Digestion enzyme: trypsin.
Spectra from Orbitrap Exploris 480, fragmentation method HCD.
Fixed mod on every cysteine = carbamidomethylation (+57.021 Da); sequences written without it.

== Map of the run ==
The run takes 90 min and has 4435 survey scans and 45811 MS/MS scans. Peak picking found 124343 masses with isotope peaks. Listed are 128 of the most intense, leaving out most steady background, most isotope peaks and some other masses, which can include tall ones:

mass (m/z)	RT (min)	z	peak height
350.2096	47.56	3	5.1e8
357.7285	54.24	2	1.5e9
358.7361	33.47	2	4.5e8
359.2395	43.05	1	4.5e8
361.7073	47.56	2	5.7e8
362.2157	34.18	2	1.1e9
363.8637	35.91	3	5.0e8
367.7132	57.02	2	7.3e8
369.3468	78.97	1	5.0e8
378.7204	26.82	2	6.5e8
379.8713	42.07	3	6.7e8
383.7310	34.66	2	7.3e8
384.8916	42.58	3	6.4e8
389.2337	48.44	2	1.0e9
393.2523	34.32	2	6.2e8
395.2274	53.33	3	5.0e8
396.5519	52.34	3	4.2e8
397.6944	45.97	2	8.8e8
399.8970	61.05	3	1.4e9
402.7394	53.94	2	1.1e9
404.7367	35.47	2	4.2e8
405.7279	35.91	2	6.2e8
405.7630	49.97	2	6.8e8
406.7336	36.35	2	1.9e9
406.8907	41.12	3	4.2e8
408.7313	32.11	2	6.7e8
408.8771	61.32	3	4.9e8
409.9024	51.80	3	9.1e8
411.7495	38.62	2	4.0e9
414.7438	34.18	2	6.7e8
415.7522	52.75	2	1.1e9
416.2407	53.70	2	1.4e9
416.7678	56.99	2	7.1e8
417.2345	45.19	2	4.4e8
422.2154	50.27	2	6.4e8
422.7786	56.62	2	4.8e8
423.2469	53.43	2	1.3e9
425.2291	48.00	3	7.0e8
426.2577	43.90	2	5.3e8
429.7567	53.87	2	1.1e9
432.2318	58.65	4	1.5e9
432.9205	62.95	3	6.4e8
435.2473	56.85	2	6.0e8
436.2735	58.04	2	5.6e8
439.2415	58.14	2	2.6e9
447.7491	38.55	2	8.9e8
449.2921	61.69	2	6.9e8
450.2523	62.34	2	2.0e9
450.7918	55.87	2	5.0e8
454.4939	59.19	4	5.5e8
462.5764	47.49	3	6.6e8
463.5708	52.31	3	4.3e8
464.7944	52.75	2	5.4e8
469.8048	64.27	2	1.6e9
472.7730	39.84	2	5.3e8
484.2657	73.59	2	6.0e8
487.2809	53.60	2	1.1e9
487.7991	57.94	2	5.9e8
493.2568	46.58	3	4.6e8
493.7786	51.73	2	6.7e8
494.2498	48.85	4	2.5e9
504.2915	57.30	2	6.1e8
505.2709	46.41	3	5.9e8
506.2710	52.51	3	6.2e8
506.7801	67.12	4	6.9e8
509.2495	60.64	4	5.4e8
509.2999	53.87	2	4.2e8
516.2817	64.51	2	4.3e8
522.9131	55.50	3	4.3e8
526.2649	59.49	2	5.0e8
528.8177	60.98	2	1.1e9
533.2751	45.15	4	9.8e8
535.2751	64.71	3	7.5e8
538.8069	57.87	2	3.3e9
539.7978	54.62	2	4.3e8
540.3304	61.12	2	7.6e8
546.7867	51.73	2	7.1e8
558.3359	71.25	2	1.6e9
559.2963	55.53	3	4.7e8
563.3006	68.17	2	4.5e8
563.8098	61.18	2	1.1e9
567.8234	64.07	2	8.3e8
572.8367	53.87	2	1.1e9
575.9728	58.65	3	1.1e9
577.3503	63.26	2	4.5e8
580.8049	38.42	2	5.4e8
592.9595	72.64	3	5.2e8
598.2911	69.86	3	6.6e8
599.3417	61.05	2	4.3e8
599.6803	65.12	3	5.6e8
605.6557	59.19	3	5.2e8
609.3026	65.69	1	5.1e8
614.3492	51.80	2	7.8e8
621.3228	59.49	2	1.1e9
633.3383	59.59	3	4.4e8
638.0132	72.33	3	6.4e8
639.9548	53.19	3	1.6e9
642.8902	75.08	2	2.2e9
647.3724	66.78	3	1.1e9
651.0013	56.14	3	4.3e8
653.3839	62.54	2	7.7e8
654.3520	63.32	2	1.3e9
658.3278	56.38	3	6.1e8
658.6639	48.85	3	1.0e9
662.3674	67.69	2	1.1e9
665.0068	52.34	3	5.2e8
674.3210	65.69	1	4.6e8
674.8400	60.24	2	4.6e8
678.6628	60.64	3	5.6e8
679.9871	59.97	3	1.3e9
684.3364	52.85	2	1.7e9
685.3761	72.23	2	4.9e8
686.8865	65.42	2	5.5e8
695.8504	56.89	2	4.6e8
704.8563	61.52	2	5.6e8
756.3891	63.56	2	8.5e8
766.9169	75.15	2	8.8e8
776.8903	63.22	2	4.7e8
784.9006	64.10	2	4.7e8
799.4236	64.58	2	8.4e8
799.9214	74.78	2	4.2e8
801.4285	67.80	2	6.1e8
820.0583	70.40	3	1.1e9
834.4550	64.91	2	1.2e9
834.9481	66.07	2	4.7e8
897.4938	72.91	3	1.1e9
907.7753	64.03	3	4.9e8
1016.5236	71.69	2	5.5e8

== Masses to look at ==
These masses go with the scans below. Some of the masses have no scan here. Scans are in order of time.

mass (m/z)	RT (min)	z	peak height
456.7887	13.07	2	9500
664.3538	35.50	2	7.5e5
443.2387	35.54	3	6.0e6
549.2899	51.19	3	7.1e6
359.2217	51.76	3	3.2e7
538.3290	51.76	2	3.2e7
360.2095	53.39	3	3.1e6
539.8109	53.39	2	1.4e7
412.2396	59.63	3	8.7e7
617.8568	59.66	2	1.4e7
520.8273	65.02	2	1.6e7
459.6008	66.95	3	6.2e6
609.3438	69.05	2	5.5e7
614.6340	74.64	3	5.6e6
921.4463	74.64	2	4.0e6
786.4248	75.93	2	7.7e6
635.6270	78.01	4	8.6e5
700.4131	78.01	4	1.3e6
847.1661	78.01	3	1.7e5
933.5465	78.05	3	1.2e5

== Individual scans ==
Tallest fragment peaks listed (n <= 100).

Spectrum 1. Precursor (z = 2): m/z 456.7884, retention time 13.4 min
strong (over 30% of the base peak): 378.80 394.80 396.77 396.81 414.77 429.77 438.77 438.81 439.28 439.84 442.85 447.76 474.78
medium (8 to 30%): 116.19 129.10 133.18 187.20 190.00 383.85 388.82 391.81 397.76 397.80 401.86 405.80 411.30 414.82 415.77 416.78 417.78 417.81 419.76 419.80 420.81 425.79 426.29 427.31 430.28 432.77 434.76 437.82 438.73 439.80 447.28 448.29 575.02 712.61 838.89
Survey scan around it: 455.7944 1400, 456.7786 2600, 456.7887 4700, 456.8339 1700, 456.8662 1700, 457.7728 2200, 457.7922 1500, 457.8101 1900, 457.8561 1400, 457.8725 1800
What each peak is: no ion series assigned
Proposed peptide: not identified

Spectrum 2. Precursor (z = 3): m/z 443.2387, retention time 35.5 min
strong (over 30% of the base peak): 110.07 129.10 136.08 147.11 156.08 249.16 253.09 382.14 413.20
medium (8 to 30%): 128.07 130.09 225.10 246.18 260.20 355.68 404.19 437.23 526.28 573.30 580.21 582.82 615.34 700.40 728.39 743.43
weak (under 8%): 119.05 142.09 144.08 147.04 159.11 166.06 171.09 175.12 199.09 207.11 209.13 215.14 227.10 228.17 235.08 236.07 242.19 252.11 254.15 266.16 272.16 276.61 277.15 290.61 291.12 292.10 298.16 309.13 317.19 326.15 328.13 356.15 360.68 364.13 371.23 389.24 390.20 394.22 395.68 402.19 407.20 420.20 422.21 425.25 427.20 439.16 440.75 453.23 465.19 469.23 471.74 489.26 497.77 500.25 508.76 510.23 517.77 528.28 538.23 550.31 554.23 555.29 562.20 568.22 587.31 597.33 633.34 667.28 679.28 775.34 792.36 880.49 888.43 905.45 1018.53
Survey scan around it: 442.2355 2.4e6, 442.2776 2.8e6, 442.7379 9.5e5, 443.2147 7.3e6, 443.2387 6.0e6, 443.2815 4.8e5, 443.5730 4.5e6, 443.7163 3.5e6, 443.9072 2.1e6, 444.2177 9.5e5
What each peak is: 147.11 (y1) | 260.20 (y2) | 389.24 (y3) | 615.34 (y5) | 743.43 (y6) | 880.49 (y7) | 440.75 (y7²⁺) | 497.77 (y8²⁺) | 526.28 (y9²⁺) | 582.82 (y10²⁺) | 277.15 (b2) | 129.10 (y1-H2O) | 130.09 (y1-NH3) | 242.19 (y2-H2O) | 371.23 (y3-H2O) | 597.33 (y5-H2O) | 489.26 (y8-NH3²⁺) | 517.77 (y9-NH3²⁺) | 249.16 (a2) | 309.13 (internal-GNH) | 356.15 (internal-PEE) | 422.21 (internal-IGNH) | 437.23 (internal-GNHK) | 469.23 (internal-PEEL) | 110.07 (imm H) | 136.08 (imm Y)
Proposed peptide: YIGNHKPEELK (confidence 0.99)

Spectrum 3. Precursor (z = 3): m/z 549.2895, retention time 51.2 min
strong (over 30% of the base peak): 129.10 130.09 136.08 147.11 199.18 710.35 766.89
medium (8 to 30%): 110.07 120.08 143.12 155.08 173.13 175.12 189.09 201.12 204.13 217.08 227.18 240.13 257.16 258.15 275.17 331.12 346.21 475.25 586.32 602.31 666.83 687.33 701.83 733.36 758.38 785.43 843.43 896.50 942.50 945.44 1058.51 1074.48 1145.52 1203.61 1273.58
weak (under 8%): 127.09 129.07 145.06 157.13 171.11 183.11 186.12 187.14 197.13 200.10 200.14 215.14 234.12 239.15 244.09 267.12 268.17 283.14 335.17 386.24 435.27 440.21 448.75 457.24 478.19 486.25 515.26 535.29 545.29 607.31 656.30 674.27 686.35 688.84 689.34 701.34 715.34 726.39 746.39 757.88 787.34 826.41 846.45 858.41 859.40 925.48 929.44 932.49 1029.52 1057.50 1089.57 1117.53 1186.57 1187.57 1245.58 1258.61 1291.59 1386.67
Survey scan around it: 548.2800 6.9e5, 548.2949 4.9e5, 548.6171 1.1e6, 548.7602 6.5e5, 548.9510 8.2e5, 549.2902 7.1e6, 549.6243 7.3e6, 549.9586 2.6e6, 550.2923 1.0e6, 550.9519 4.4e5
What each peak is: 147.11 (y1) | 275.17 (y2) | 346.21 (y3) | 475.25 (y4) | 687.33 (y6) | 843.43 (y7) | 942.50 (y8) | 1089.57 (y9) | 545.29 (y9²⁺) | 1203.61 (y10) | 602.31 (y10²⁺) | 666.83 (y11²⁺) | 710.35 (y12²⁺) | 766.89 (y13²⁺) | 227.18 (b2) | 686.35 (b12²⁺) | 129.10 (y1-H2O) | 130.09 (y1-NH3) | 257.16 (y2-H2O) | 258.15 (y2-NH3) | 457.24 (y4-H2O) | 826.41 (y7-NH3) | 925.48 (y8-NH3) | 701.34 (y12-H2O²⁺) | 701.83 (y12-NH3²⁺) | 757.88 (y13-H2O²⁺) | 758.38 (y13-NH3²⁺) | 199.18 (a2) | 173.13 (internal-LS-CO) | 183.11 (internal-LS-H2O) | 189.09 (internal-SE-CO) | 200.10 (internal-AQ) | 201.12 (internal-LS) | 217.08 (internal-SE) | 244.09 (internal-EN) | 331.12 (internal-SEN) | 478.19 (internal-SENF) | 120.08 (imm F)
Proposed peptide: ILSENFVRPDEAQK (confidence 0.99)

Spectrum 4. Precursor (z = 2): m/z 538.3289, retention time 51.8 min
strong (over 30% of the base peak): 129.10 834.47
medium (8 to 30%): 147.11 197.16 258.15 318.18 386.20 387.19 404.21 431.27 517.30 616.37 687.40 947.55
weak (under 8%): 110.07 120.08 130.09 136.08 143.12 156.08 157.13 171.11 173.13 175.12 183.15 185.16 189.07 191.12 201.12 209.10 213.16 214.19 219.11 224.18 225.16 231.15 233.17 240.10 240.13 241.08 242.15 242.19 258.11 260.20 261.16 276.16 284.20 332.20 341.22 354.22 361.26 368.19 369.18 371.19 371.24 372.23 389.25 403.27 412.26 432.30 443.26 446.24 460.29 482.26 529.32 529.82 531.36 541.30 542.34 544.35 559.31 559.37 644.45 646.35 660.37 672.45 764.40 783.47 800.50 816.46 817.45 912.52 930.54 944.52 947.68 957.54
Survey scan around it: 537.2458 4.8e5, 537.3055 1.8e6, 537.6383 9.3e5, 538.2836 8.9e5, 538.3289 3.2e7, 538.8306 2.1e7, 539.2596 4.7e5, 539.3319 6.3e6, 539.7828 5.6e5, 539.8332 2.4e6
What each peak is: 147.11 (y1) | 276.16 (y2) | 404.21 (y3) | 517.30 (y4) | 616.37 (y5) | 687.40 (y6) | 834.47 (y7) | 947.55 (y8) | 242.19 (b2) | 389.25 (b3) | 460.29 (b4) | 559.37 (b5) | 672.45 (b6) | 800.50 (b7) | 129.10 (y1-H2O) | 130.09 (y1-NH3) | 258.15 (y2-H2O) | 386.20 (y3-H2O) | 387.19 (y3-NH3) | 816.46 (y7-H2O) | 817.45 (y7-NH3) | 224.18 (b2-H2O) | 225.16 (b2-NH3) | 371.24 (b3-H2O) | 372.23 (b3-NH3) | 443.26 (b4-NH3) | 542.34 (b5-NH3) | 783.47 (b7-NH3) | 912.52 (b8-NH3) | 214.19 (a2) | 361.26 (a3) | 432.30 (a4) | 531.36 (a5) | 644.45 (a6) | 529.32 (precursor-H2O²⁺) | 529.82 (precursor-NH3²⁺) | 143.12 (internal-AV-CO) | 171.11 (internal-AV) | 185.16 (internal-VI-CO) | 191.12 (internal-FA-CO) | 213.16 (internal-VI) | 219.11 (internal-FA) | 233.17 (internal-LF-CO) | 240.10 (internal-QE-H2O) | 242.15 (internal-IQ) | 258.11 (internal-QE) | 261.16 (internal-LF) | 284.20 (internal-AVI) | 318.18 (internal-FAV) | 332.20 (internal-LFA) | 341.22 (internal-VIQ) | 371.19 (internal-IQE) | 412.26 (internal-AVIQ) | 431.27 (internal-LFAV) | 120.08 (imm F)
Proposed peptide: KLFAVIQEK (confidence 0.99)

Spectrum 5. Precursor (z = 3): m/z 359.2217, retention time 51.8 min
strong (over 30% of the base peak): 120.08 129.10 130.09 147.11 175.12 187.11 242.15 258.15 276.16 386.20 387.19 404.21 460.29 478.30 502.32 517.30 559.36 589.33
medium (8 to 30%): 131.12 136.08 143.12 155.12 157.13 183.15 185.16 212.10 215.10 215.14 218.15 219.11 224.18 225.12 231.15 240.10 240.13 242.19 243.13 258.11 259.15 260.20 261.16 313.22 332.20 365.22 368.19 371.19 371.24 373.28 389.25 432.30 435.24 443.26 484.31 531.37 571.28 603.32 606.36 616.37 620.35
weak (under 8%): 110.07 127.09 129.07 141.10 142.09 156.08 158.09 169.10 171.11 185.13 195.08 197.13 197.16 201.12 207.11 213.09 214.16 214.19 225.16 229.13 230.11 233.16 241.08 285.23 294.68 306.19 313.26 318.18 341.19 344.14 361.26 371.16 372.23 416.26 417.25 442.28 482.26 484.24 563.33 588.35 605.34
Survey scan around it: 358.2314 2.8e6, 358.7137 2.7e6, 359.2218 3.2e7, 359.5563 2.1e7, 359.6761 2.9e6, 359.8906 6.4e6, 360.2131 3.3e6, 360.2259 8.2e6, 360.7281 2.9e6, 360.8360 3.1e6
Same neutral mass as scan 4, at another charge and at about the same time. Shared peaks include scan 4's b3, b4, b5, y1, y2, y3, y4 and y5.
What each peak is: 147.11 (y1) | 276.16 (y2) | 404.21 (y3) | 517.30 (y4) | 259.15 (y4²⁺) | 616.37 (y5) | 242.19 (b2) | 389.25 (b3) | 460.29 (b4) | 559.36 (b5) | 129.10 (y1-H2O) | 130.09 (y1-NH3) | 258.15 (y2-H2O) | 386.20 (y3-H2O) | 387.19 (y3-NH3) | 224.18 (b2-H2O) | 225.16 (b2-NH3) | 371.24 (b3-H2O) | 372.23 (b3-NH3) | 442.28 (b4-H2O) | 443.26 (b4-NH3) | 214.19 (a2) | 361.26 (a3) | 432.30 (a4) | 143.12 (internal-AV-CO) | 171.11 (internal-AV) | 214.16 (internal-IQ-CO) | 219.11 (internal-FA) | 230.11 (internal-QE-CO) | 233.16 (internal-LF-CO) | 240.10 (internal-QE-H2O) | 242.15 (internal-IQ) | 258.11 (internal-QE) | 261.16 (internal-LF) | 318.18 (internal-FAV) | 332.20 (internal-LFA) | 371.19 (internal-IQE) | 120.08 (imm F)
Proposed peptide: KLFAVIQEK (confidence 0.99)

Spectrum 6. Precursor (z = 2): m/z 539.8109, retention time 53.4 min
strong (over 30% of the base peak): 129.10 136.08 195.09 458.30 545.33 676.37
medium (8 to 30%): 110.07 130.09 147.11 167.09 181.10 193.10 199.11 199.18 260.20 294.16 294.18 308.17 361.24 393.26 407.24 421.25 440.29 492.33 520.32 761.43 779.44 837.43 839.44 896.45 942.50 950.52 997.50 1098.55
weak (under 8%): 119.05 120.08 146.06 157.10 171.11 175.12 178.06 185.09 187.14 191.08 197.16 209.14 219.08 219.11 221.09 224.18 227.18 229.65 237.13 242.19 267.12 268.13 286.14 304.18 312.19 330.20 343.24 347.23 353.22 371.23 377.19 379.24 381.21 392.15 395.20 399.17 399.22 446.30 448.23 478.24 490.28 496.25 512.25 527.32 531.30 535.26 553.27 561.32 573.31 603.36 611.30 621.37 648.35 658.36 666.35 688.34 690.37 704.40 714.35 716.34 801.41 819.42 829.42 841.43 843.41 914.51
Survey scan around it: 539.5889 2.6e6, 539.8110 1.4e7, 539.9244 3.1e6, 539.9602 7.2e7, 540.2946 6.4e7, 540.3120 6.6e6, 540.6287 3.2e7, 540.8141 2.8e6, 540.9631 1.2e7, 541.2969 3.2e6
What each peak is: 147.11 (y1) | 260.20 (y2) | 347.23 (y3) | 446.30 (y4) | 561.32 (y5) | 690.37 (y6) | 837.43 (y7) | 950.52 (y8) | 242.19 (b2) | 819.42 (b7) | 129.10 (y1-H2O) | 130.09 (y1-NH3) | 330.20 (y3-NH3) | 224.18 (b2-H2O) | 801.41 (b7-H2O) | 914.51 (b8-H2O) | 531.30 (precursor-NH3²⁺) | 120.08 (imm F)
Proposed peptide: KLFEDVSLK (confidence 0.99)

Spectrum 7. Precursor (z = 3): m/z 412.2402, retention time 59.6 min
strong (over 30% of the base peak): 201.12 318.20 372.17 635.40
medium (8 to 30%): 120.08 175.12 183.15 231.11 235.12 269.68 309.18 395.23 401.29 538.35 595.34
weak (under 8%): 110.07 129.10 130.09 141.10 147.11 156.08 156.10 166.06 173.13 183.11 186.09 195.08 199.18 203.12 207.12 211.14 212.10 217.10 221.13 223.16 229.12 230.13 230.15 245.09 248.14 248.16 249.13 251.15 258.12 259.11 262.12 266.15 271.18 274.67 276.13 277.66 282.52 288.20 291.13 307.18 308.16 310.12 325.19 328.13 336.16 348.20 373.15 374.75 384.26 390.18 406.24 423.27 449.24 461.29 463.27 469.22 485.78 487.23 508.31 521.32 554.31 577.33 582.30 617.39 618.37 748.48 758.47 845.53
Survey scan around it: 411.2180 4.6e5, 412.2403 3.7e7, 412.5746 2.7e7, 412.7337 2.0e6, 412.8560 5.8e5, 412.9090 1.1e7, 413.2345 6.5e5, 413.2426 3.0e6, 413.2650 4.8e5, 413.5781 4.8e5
What each peak is: 175.12 (y1) | 288.20 (y2) | 401.29 (y3) | 538.35 (y4) | 269.68 (y4²⁺) | 635.40 (y5) | 318.20 (y5²⁺) | 748.48 (y6) | 374.75 (y6²⁺) | 845.53 (y7) | 423.27 (y7²⁺) | 282.52 (y7³⁺) | 276.13 (b2) | 390.18 (b3) | 487.23 (b4) | 271.18 (y2-NH3) | 384.26 (y3-NH3) | 521.32 (y4-NH3) | 618.37 (y5-NH3) | 258.12 (b2-H2O) | 259.11 (b2-NH3) | 372.17 (b3-H2O) | 373.15 (b3-NH3) | 469.22 (b4-H2O) | 582.30 (b5-H2O) | 248.14 (a2) | 406.24 (precursor-H2O³⁺) | 183.15 (internal-PL-CO) | 207.12 (internal-PH-CO) | 211.14 (internal-PL) | 212.10 (internal-NP) | 223.16 (internal-HL-CO) | 235.12 (internal-PH) | 251.15 (internal-HL) | 262.12 (internal-FN) | 325.19 (internal-NPL) | 461.29 (internal-LPHL) | 110.07 (imm H) | 120.08 (imm F)
Proposed peptide: QFNPLPHLIR (confidence 0.99)

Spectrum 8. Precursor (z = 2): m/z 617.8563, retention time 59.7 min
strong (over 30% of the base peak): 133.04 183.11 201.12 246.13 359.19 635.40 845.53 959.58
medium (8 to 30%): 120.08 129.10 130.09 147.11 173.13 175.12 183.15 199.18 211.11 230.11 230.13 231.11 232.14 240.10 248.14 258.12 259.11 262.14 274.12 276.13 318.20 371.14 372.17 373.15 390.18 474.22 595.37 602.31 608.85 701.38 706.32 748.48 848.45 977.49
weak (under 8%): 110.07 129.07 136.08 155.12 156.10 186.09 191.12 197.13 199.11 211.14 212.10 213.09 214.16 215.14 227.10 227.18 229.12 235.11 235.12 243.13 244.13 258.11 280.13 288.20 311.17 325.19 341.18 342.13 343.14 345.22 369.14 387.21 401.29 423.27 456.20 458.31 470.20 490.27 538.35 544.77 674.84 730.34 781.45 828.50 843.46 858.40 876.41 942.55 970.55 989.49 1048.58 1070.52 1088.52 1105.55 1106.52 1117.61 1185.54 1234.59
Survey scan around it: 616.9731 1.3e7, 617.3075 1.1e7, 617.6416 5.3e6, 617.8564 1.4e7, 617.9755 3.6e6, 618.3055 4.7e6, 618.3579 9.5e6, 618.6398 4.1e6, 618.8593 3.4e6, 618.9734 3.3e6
Same neutral mass as scan 7, at another charge and at about the same time. Shared peaks include scan 7's y2, y3, y4, y5, y5²⁺, y6, y7 and y7²⁺.
What each peak is: 175.12 (y1) | 288.20 (y2) | 401.29 (y3) | 538.35 (y4) | 635.40 (y5) | 318.20 (y5²⁺) | 748.48 (y6) | 845.53 (y7) | 423.27 (y7²⁺) | 959.58 (y8) | 276.13 (b2) | 390.18 (b3) | 942.55 (y8-NH3) | 258.12 (b2-H2O) | 259.11 (b2-NH3) | 372.17 (b3-H2O) | 373.15 (b3-NH3) | 470.20 (b4-NH3) | 248.14 (a2) | 608.85 (precursor-H2O²⁺) | 325.19 (internal-NPL) | 110.07 (imm H) | 120.08 (imm F)
Proposed peptide: QFNPLPHLIR (confidence 0.99)
Probably mixed in: EVCLLEQEFVKDPDK (3+, m/z 616.97): 147.11 (y1) | 229.12 (b2) | 262.14 (y2) | 359.19 (y3) | 474.22 (y4) | 602.31 (y5) | 701.38 (y6) | 848.45 (y7) | 977.49 (y8) | 1105.55 (y9) | 1234.59 (y10)

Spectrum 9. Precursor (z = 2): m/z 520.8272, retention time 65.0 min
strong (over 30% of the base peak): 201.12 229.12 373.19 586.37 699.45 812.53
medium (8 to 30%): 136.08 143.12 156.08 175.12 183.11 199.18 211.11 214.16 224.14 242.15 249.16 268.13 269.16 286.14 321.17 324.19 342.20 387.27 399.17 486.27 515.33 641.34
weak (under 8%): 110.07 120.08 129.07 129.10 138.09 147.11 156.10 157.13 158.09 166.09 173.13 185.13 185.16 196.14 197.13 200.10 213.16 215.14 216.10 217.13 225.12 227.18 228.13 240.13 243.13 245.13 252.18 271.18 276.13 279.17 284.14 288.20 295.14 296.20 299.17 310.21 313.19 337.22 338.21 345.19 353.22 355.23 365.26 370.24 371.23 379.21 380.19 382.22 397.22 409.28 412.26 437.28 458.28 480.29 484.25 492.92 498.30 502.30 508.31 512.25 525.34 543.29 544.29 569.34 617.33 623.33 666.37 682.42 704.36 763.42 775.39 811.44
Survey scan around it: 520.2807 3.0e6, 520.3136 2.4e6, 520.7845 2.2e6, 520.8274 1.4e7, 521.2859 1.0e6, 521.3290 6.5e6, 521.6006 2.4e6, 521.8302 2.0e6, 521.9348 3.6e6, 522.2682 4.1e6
What each peak is: 175.12 (y1) | 288.20 (y2) | 387.27 (y3) | 515.33 (y4) | 586.37 (y5) | 699.45 (y6) | 812.53 (y7) | 229.12 (b2) | 342.20 (b3) | 158.09 (y1-NH3) | 271.18 (y2-NH3) | 370.24 (y3-NH3) | 498.30 (y4-NH3) | 569.34 (y5-NH3) | 682.42 (y6-NH3) | 211.11 (b2-H2O) | 324.19 (b3-H2O) | 437.28 (b4-H2O) | 508.31 (b5-H2O) | 201.12 (a2) | 157.13 (internal-LA-CO) | 185.13 (internal-LA) | 185.16 (internal-VL-CO) | 199.18 (internal-LL-CO) | 200.10 (internal-AQ) | 213.16 (internal-VL) | 227.18 (internal-LL) | 228.13 (internal-QV) | 299.17 (internal-AQV) | 313.19 (internal-LAQ) | 412.26 (internal-LAQV)
Proposed peptide: EVLLAQVLR (confidence 0.99)

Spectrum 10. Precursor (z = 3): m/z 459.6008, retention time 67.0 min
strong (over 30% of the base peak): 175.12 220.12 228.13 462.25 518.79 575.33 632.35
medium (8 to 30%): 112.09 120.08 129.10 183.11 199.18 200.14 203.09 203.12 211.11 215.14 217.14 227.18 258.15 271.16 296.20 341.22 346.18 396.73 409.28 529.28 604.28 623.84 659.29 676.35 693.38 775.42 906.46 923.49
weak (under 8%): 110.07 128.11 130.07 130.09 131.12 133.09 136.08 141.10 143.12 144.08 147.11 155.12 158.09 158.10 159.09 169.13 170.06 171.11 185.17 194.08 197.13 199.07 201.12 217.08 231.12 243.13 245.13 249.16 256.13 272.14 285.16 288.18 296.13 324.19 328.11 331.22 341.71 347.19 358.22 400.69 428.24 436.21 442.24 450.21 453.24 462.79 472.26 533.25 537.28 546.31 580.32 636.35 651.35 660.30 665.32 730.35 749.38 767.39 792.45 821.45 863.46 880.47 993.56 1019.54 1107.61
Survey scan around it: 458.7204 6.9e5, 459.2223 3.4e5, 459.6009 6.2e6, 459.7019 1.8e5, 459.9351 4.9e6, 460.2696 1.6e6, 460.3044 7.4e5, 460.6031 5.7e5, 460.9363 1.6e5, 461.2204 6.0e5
What each peak is: 175.12 (y1) | 331.22 (y2) | 546.31 (y4) | 693.38 (y5) | 347.19 (y5²⁺) | 792.45 (y6) | 396.73 (y6²⁺) | 923.49 (y7) | 462.25 (y7²⁺) | 518.79 (y8²⁺) | 575.33 (y9²⁺) | 632.35 (y10²⁺) | 228.13 (b2) | 341.22 (b3) | 158.09 (y1-NH3) | 428.24 (y3-NH3) | 529.28 (y4-NH3) | 676.35 (y5-NH3) | 775.42 (y6-NH3) | 906.46 (y7-NH3) | 453.24 (y7-H2O²⁺) | 1019.54 (y8-NH3) | 623.84 (y10-NH3²⁺) | 211.11 (b2-NH3) | 324.19 (b3-NH3) | 200.14 (a2) | 199.18 (internal-LI-CO) | 203.12 (internal-MV-CO) | 217.14 (internal-IM-CO) | 227.18 (internal-LI) | 231.12 (internal-MV) | 245.13 (internal-IM) | 358.22 (internal-LIM) | 472.26 (internal-NLIM) | 112.09 (imm R-NH3) | 120.08 (imm F)
Proposed peptide: LNLIMVFTNRR (confidence 0.99)

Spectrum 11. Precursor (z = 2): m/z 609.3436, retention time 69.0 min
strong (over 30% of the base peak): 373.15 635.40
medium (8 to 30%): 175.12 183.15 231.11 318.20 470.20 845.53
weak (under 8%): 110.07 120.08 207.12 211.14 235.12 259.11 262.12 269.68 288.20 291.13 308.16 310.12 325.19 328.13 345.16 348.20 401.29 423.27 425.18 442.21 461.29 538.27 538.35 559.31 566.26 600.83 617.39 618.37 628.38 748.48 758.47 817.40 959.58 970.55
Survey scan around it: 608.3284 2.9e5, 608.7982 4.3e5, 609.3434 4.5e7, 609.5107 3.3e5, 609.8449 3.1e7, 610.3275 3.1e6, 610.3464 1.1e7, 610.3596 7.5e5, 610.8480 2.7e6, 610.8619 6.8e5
Against scan 8, the neutral mass is about 17.03 Da lighter. Shared peaks include scan 8's y3, y4, y5, y5²⁺, y6, y7, y7²⁺ and y8. Moved by the same mass: that scan's b2 to 259.11, b3 to 373.15.
What each peak is: 175.12 (y1) | 288.20 (y2) | 401.29 (y3) | 538.35 (y4) | 635.40 (y5) | 318.20 (y5²⁺) | 748.48 (y6) | 845.53 (y7) | 423.27 (y7²⁺) | 959.58 (y8) | 259.11 (b2) | 373.15 (b3) | 470.20 (b4) | 817.40 (b7) | 618.37 (y5-NH3) | 566.26 (b5-NH3) | 231.11 (a2) | 345.16 (a3) | 442.21 (a4) | 600.83 (precursor-NH3²⁺) | 183.15 (internal-PL-CO) | 207.12 (internal-PH-CO) | 211.14 (internal-PL) | 235.12 (internal-PH) | 262.12 (internal-FN) | 325.19 (internal-NPL) | 348.20 (internal-LPH) | 461.29 (internal-LPHL) | 110.07 (imm H) | 120.08 (imm F)
Proposed peptide: (-17.03)-QFNPLPHLIR (confidence 0.99)

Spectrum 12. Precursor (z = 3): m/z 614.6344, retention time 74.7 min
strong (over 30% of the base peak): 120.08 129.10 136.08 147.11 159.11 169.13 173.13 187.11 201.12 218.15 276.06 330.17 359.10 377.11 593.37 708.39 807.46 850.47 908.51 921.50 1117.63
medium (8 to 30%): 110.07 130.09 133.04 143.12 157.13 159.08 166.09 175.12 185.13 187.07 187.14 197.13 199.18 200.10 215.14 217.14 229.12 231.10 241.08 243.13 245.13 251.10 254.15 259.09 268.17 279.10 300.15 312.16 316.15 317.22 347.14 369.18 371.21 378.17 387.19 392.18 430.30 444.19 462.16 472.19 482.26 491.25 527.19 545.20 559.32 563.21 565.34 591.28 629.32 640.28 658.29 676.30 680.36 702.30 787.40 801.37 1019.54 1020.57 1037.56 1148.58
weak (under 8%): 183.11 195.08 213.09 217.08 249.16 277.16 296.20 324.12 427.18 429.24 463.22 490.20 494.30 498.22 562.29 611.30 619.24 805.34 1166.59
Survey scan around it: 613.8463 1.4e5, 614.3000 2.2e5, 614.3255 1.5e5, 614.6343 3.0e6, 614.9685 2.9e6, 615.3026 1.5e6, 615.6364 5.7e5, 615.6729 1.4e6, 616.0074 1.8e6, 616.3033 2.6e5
What each peak is: 147.11 (y1) | 218.15 (y2) | 317.22 (y3) | 159.11 (y3²⁺) | 430.30 (y4) | 593.37 (y5) | 708.39 (y6) | 807.46 (y7) | 908.51 (y8) | 1166.59 (y10) | 187.11 (b2) | 347.14 (b3) | 462.16 (b4) | 563.21 (b5) | 676.30 (b6) | 805.34 (b7) | 129.10 (y1-H2O) | 130.09 (y1-NH3) | 201.12 (y2-NH3) | 1019.54 (y9-H2O) | 1148.58 (y10-H2O) | 545.20 (b5-H2O) | 658.29 (b6-H2O) | 312.16 (internal-DTI-H2O) | 316.15 (internal-TVD) | 330.17 (internal-DTI) | 359.10 (internal-CDT-H2O) | 377.11 (internal-CDT) | 378.17 (internal-VDY) | 392.18 (internal-DYL) | 490.20 (internal-CDTI) | 491.25 (internal-VDYL) | 133.04 (imm C(cam)) | 136.08 (imm Y)
Proposed peptide: SVCDTIEETVDYLVAK (confidence 0.99)

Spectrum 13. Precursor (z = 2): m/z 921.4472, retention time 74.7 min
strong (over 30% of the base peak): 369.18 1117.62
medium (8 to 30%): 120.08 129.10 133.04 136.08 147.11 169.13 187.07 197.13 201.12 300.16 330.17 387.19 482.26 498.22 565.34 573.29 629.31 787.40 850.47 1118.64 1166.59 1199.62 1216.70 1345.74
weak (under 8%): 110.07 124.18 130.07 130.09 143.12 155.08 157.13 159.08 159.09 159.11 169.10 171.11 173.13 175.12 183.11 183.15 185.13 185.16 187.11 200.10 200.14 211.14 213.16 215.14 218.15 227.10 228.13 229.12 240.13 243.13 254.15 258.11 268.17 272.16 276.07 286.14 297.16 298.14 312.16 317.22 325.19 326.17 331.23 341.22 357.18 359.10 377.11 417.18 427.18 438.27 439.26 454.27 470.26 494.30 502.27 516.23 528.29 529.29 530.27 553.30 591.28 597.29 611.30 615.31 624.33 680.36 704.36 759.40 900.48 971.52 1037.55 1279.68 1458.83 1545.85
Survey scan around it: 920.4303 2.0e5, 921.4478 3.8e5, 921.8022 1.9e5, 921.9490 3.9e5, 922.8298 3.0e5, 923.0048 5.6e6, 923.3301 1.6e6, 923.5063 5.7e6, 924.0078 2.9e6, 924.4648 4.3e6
The same neutral mass as scan 12, in a different charge state and at about the same time. Recurring here: scan 12's b2, y1, y2, y3 and y10.
What each peak is: 147.11 (y1) | 218.15 (y2) | 317.22 (y3) | 1037.55 (y9) | 1166.59 (y10) | 1279.68 (y11) | 187.11 (b2) | 129.10 (y1-H2O) | 130.09 (y1-NH3) | 200.14 (y2-H2O) | 201.12 (y2-NH3) | 169.10 (b2-H2O) | 159.11 (a2) | 133.04 (imm C(cam)) | 136.08 (imm Y)
Proposed peptide: SVCDTIEETVDYLVAK (confidence 0.90)

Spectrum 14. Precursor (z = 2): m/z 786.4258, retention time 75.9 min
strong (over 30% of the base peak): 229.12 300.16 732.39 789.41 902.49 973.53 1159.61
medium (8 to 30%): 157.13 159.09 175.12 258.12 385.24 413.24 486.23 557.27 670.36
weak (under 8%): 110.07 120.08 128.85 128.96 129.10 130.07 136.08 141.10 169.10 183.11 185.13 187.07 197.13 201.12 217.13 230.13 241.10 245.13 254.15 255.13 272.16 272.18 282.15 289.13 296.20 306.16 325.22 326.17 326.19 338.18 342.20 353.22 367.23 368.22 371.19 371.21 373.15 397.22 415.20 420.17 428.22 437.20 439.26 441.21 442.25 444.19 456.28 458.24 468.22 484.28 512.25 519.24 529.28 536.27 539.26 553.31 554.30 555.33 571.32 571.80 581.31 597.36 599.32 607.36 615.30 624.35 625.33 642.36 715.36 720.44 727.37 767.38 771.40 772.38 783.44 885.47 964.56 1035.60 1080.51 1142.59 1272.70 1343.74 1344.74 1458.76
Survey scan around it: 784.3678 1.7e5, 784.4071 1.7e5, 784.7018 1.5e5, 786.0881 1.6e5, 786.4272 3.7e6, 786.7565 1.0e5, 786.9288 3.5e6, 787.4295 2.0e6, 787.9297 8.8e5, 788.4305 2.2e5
What each peak is: 175.12 (y1) | 306.16 (y2) | 437.20 (y3) | 536.27 (y4) | 732.39 (y6) | 789.41 (y7) | 902.49 (y8) | 973.53 (y9) | 1159.61 (y10) | 1272.70 (y11) | 1343.74 (y12) | 1458.76 (y13) | 229.12 (b2) | 300.16 (b3) | 413.24 (b4) | 599.32 (b5) | 670.36 (b6) | 783.44 (b7) | 289.13 (y2-NH3) | 420.17 (y3-NH3) | 519.24 (y4-NH3) | 715.36 (y6-NH3) | 772.38 (y7-NH3) | 885.47 (y8-NH3) | 1142.59 (y10-NH3) | 571.80 (y10-NH3²⁺) | 282.15 (b3-H2O) | 581.31 (b5-H2O) | 201.12 (a2) | 272.16 (a3) | 385.24 (a4) | 571.32 (a5) | 642.36 (a6) | 157.13 (internal-AI-CO) | 185.13 (internal-AI) | 187.07 (internal-DA) | 197.13 (internal-PV) | 230.13 (internal-WA-CO) | 254.15 (internal-GPV) | 258.12 (internal-WA) | 296.20 (internal-PVV) | 353.22 (internal-GPVV) | 367.23 (internal-IGPV) | 371.21 (internal-AIW) | 442.25 (internal-AIWA) | 486.23 (internal-DAIW) | 159.09 (imm W) | 1344.74 (y12 M+1)
Proposed peptide: IDAIWAIGPVVMMR (confidence 0.99)

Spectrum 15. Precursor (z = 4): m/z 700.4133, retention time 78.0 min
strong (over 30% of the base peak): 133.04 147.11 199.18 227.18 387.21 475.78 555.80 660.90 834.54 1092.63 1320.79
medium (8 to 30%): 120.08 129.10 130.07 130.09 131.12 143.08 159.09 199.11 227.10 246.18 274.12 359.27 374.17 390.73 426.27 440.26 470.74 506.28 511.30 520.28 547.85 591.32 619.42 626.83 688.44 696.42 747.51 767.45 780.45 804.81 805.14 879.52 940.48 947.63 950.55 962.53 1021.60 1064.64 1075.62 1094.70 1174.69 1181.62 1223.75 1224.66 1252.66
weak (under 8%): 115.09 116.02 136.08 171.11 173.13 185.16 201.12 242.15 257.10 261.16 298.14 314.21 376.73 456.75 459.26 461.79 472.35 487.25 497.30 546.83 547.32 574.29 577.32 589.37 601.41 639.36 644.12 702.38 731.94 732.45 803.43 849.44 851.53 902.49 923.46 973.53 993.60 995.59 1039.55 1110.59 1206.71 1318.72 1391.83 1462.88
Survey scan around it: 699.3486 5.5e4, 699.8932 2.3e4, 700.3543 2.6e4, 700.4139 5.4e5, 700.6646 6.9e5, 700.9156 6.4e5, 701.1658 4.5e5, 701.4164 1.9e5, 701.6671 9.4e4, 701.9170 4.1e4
What each peak is: 147.11 (y1) | 246.18 (y2) | 359.27 (y3) | 472.35 (y4) | 619.42 (y5) | 747.51 (y6) | 834.54 (y7) | 947.63 (y8) | 1094.70 (y9) | 547.85 (y9²⁺) | 1223.75 (y10) | 1320.79 (y11) | 660.90 (y11²⁺) | 1391.83 (y12) | 696.42 (y12²⁺) | 1462.88 (y13) | 731.94 (y13²⁺) | 767.45 (y14²⁺) | 1206.71 (y22²⁺) | 804.81 (y22³⁺) | 227.18 (b2) | 387.21 (b3) | 129.10 (y1-H2O) | 130.09 (y1-NH3) | 199.18 (a2) | 115.09 (internal-AA-CO) | 143.08 (internal-AA) | 171.11 (internal-GL) | 173.13 (internal-LS-CO) | 199.11 (internal-PE-CO) | 201.12 (internal-LS) | 227.10 (internal-PE) | 242.15 (internal-VAA) | 261.16 (internal-FL) | 274.12 (internal-LC) | 298.14 (internal-APE) | 374.17 (internal-PEF) | 487.25 (internal-PEFL) | 574.29 (internal-PEFLS) | 702.38 (internal-PEFLSK) | 120.08 (imm F) | 133.04 (imm C(cam)) | 159.09 (imm W) | 805.14 (y22³⁺ M+1)
Proposed peptide: ILCPGLRLGWVAAAPEFLSKFILVK (confidence 0.90)

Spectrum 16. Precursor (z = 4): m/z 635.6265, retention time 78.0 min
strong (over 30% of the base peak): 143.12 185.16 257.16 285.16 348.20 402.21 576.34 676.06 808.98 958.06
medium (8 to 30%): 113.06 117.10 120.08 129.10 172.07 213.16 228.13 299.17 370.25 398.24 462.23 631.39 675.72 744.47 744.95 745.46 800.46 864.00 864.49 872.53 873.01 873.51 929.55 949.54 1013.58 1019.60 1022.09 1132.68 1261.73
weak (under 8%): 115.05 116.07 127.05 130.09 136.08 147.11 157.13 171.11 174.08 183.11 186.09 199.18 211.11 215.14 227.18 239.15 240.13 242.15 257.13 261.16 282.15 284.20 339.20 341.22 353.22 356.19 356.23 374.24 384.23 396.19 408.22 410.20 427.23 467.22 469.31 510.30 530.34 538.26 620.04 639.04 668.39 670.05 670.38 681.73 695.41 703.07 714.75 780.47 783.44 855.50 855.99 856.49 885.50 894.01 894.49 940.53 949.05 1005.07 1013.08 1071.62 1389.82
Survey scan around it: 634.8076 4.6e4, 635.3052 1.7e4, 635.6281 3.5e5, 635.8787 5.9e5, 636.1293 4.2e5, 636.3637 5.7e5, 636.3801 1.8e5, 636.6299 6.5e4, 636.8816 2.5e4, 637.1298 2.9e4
What each peak is: 147.11 (y1) | 261.16 (y2) | 374.24 (y3) | 530.34 (y4) | 631.39 (y5) | 744.47 (y6) | 872.53 (y7) | 1019.60 (y8) | 510.30 (y8²⁺) | 1132.68 (y9) | 1261.73 (y10) | 1389.82 (y11) | 695.41 (y11²⁺) | 744.95 (y12²⁺) | 780.47 (y13²⁺) | 808.98 (y14²⁺) | 873.01 (y15²⁺) | 929.55 (y16²⁺) | 620.04 (y16³⁺) | 958.06 (y17²⁺) | 639.04 (y17³⁺) | 1022.09 (y18²⁺) | 681.73 (y18³⁺) | 1071.62 (y19²⁺) | 714.75 (y19³⁺) | 115.05 (b2) | 172.07 (b3) | 285.16 (b4) | 398.24 (b5) | 129.10 (y1-H2O) | 130.09 (y1-NH3) | 356.23 (y3-H2O) | 257.16 (y4-NH3²⁺) | 800.46 (y14-NH3²⁺) | 864.00 (y15-H2O²⁺) | 864.49 (y15-NH3²⁺) | 949.05 (y17-H2O²⁺) | 949.54 (y17-NH3²⁺) | 1013.08 (y18-H2O²⁺) | 1013.58 (y18-NH3²⁺) | 370.25 (a5) | 143.12 (internal-GI-CO) | 171.11 (internal-GI) | 185.16 (internal-IV-CO) | 186.09 (internal-QG) | 199.18 (internal-II-CO) | 213.16 (internal-IV) | 215.14 (internal-LT) | 227.18 (internal-II) | 228.13 (internal-VQ) | 242.15 (internal-LQ) | 257.13 (internal-QGA) | 284.20 (internal-GII) | 299.17 (internal-QGL) | 341.22 (internal-IVQ) | 356.19 (internal-GLQG) | 427.23 (internal-QGLQ) | 120.08 (imm F) | 873.51 (y15²⁺ M+1)
Proposed peptide: GGGIIVQGLQGAVKELFQLTRLNK (confidence 0.99)

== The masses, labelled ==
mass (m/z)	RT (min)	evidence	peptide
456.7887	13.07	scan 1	no label
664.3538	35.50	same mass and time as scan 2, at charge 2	YIGNHKPEELK
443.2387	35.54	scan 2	YIGNHKPEELK
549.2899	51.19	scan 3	ILSENFVRPDEAQK
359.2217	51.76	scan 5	KLFAVIQEK
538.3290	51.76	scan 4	KLFAVIQEK
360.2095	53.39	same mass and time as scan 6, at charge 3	KLFEDVSLK
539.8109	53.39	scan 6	KLFEDVSLK
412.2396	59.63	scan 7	QFNPLPHLIR
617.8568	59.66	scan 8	QFNPLPHLIR
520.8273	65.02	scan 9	EVLLAQVLR
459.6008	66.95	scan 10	LNLIMVFTNRR
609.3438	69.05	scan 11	(-17.03)-QFNPLPHLIR
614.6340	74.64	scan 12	SVCDTIEETVDYLVAK
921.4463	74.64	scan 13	SVCDTIEETVDYLVAK
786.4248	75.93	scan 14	IDAIWAIGPVVMMR
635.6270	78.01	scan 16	GGGIIVQGLQGAVKELFQLTRLNK
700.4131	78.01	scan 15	ILCPGLRLGWVAAAPEFLSKFILVK
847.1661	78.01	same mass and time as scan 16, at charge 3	GGGIIVQGLQGAVKELFQLTRLNK
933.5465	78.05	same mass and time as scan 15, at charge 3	ILCPGLRLGWVAAAPEFLSKFILVK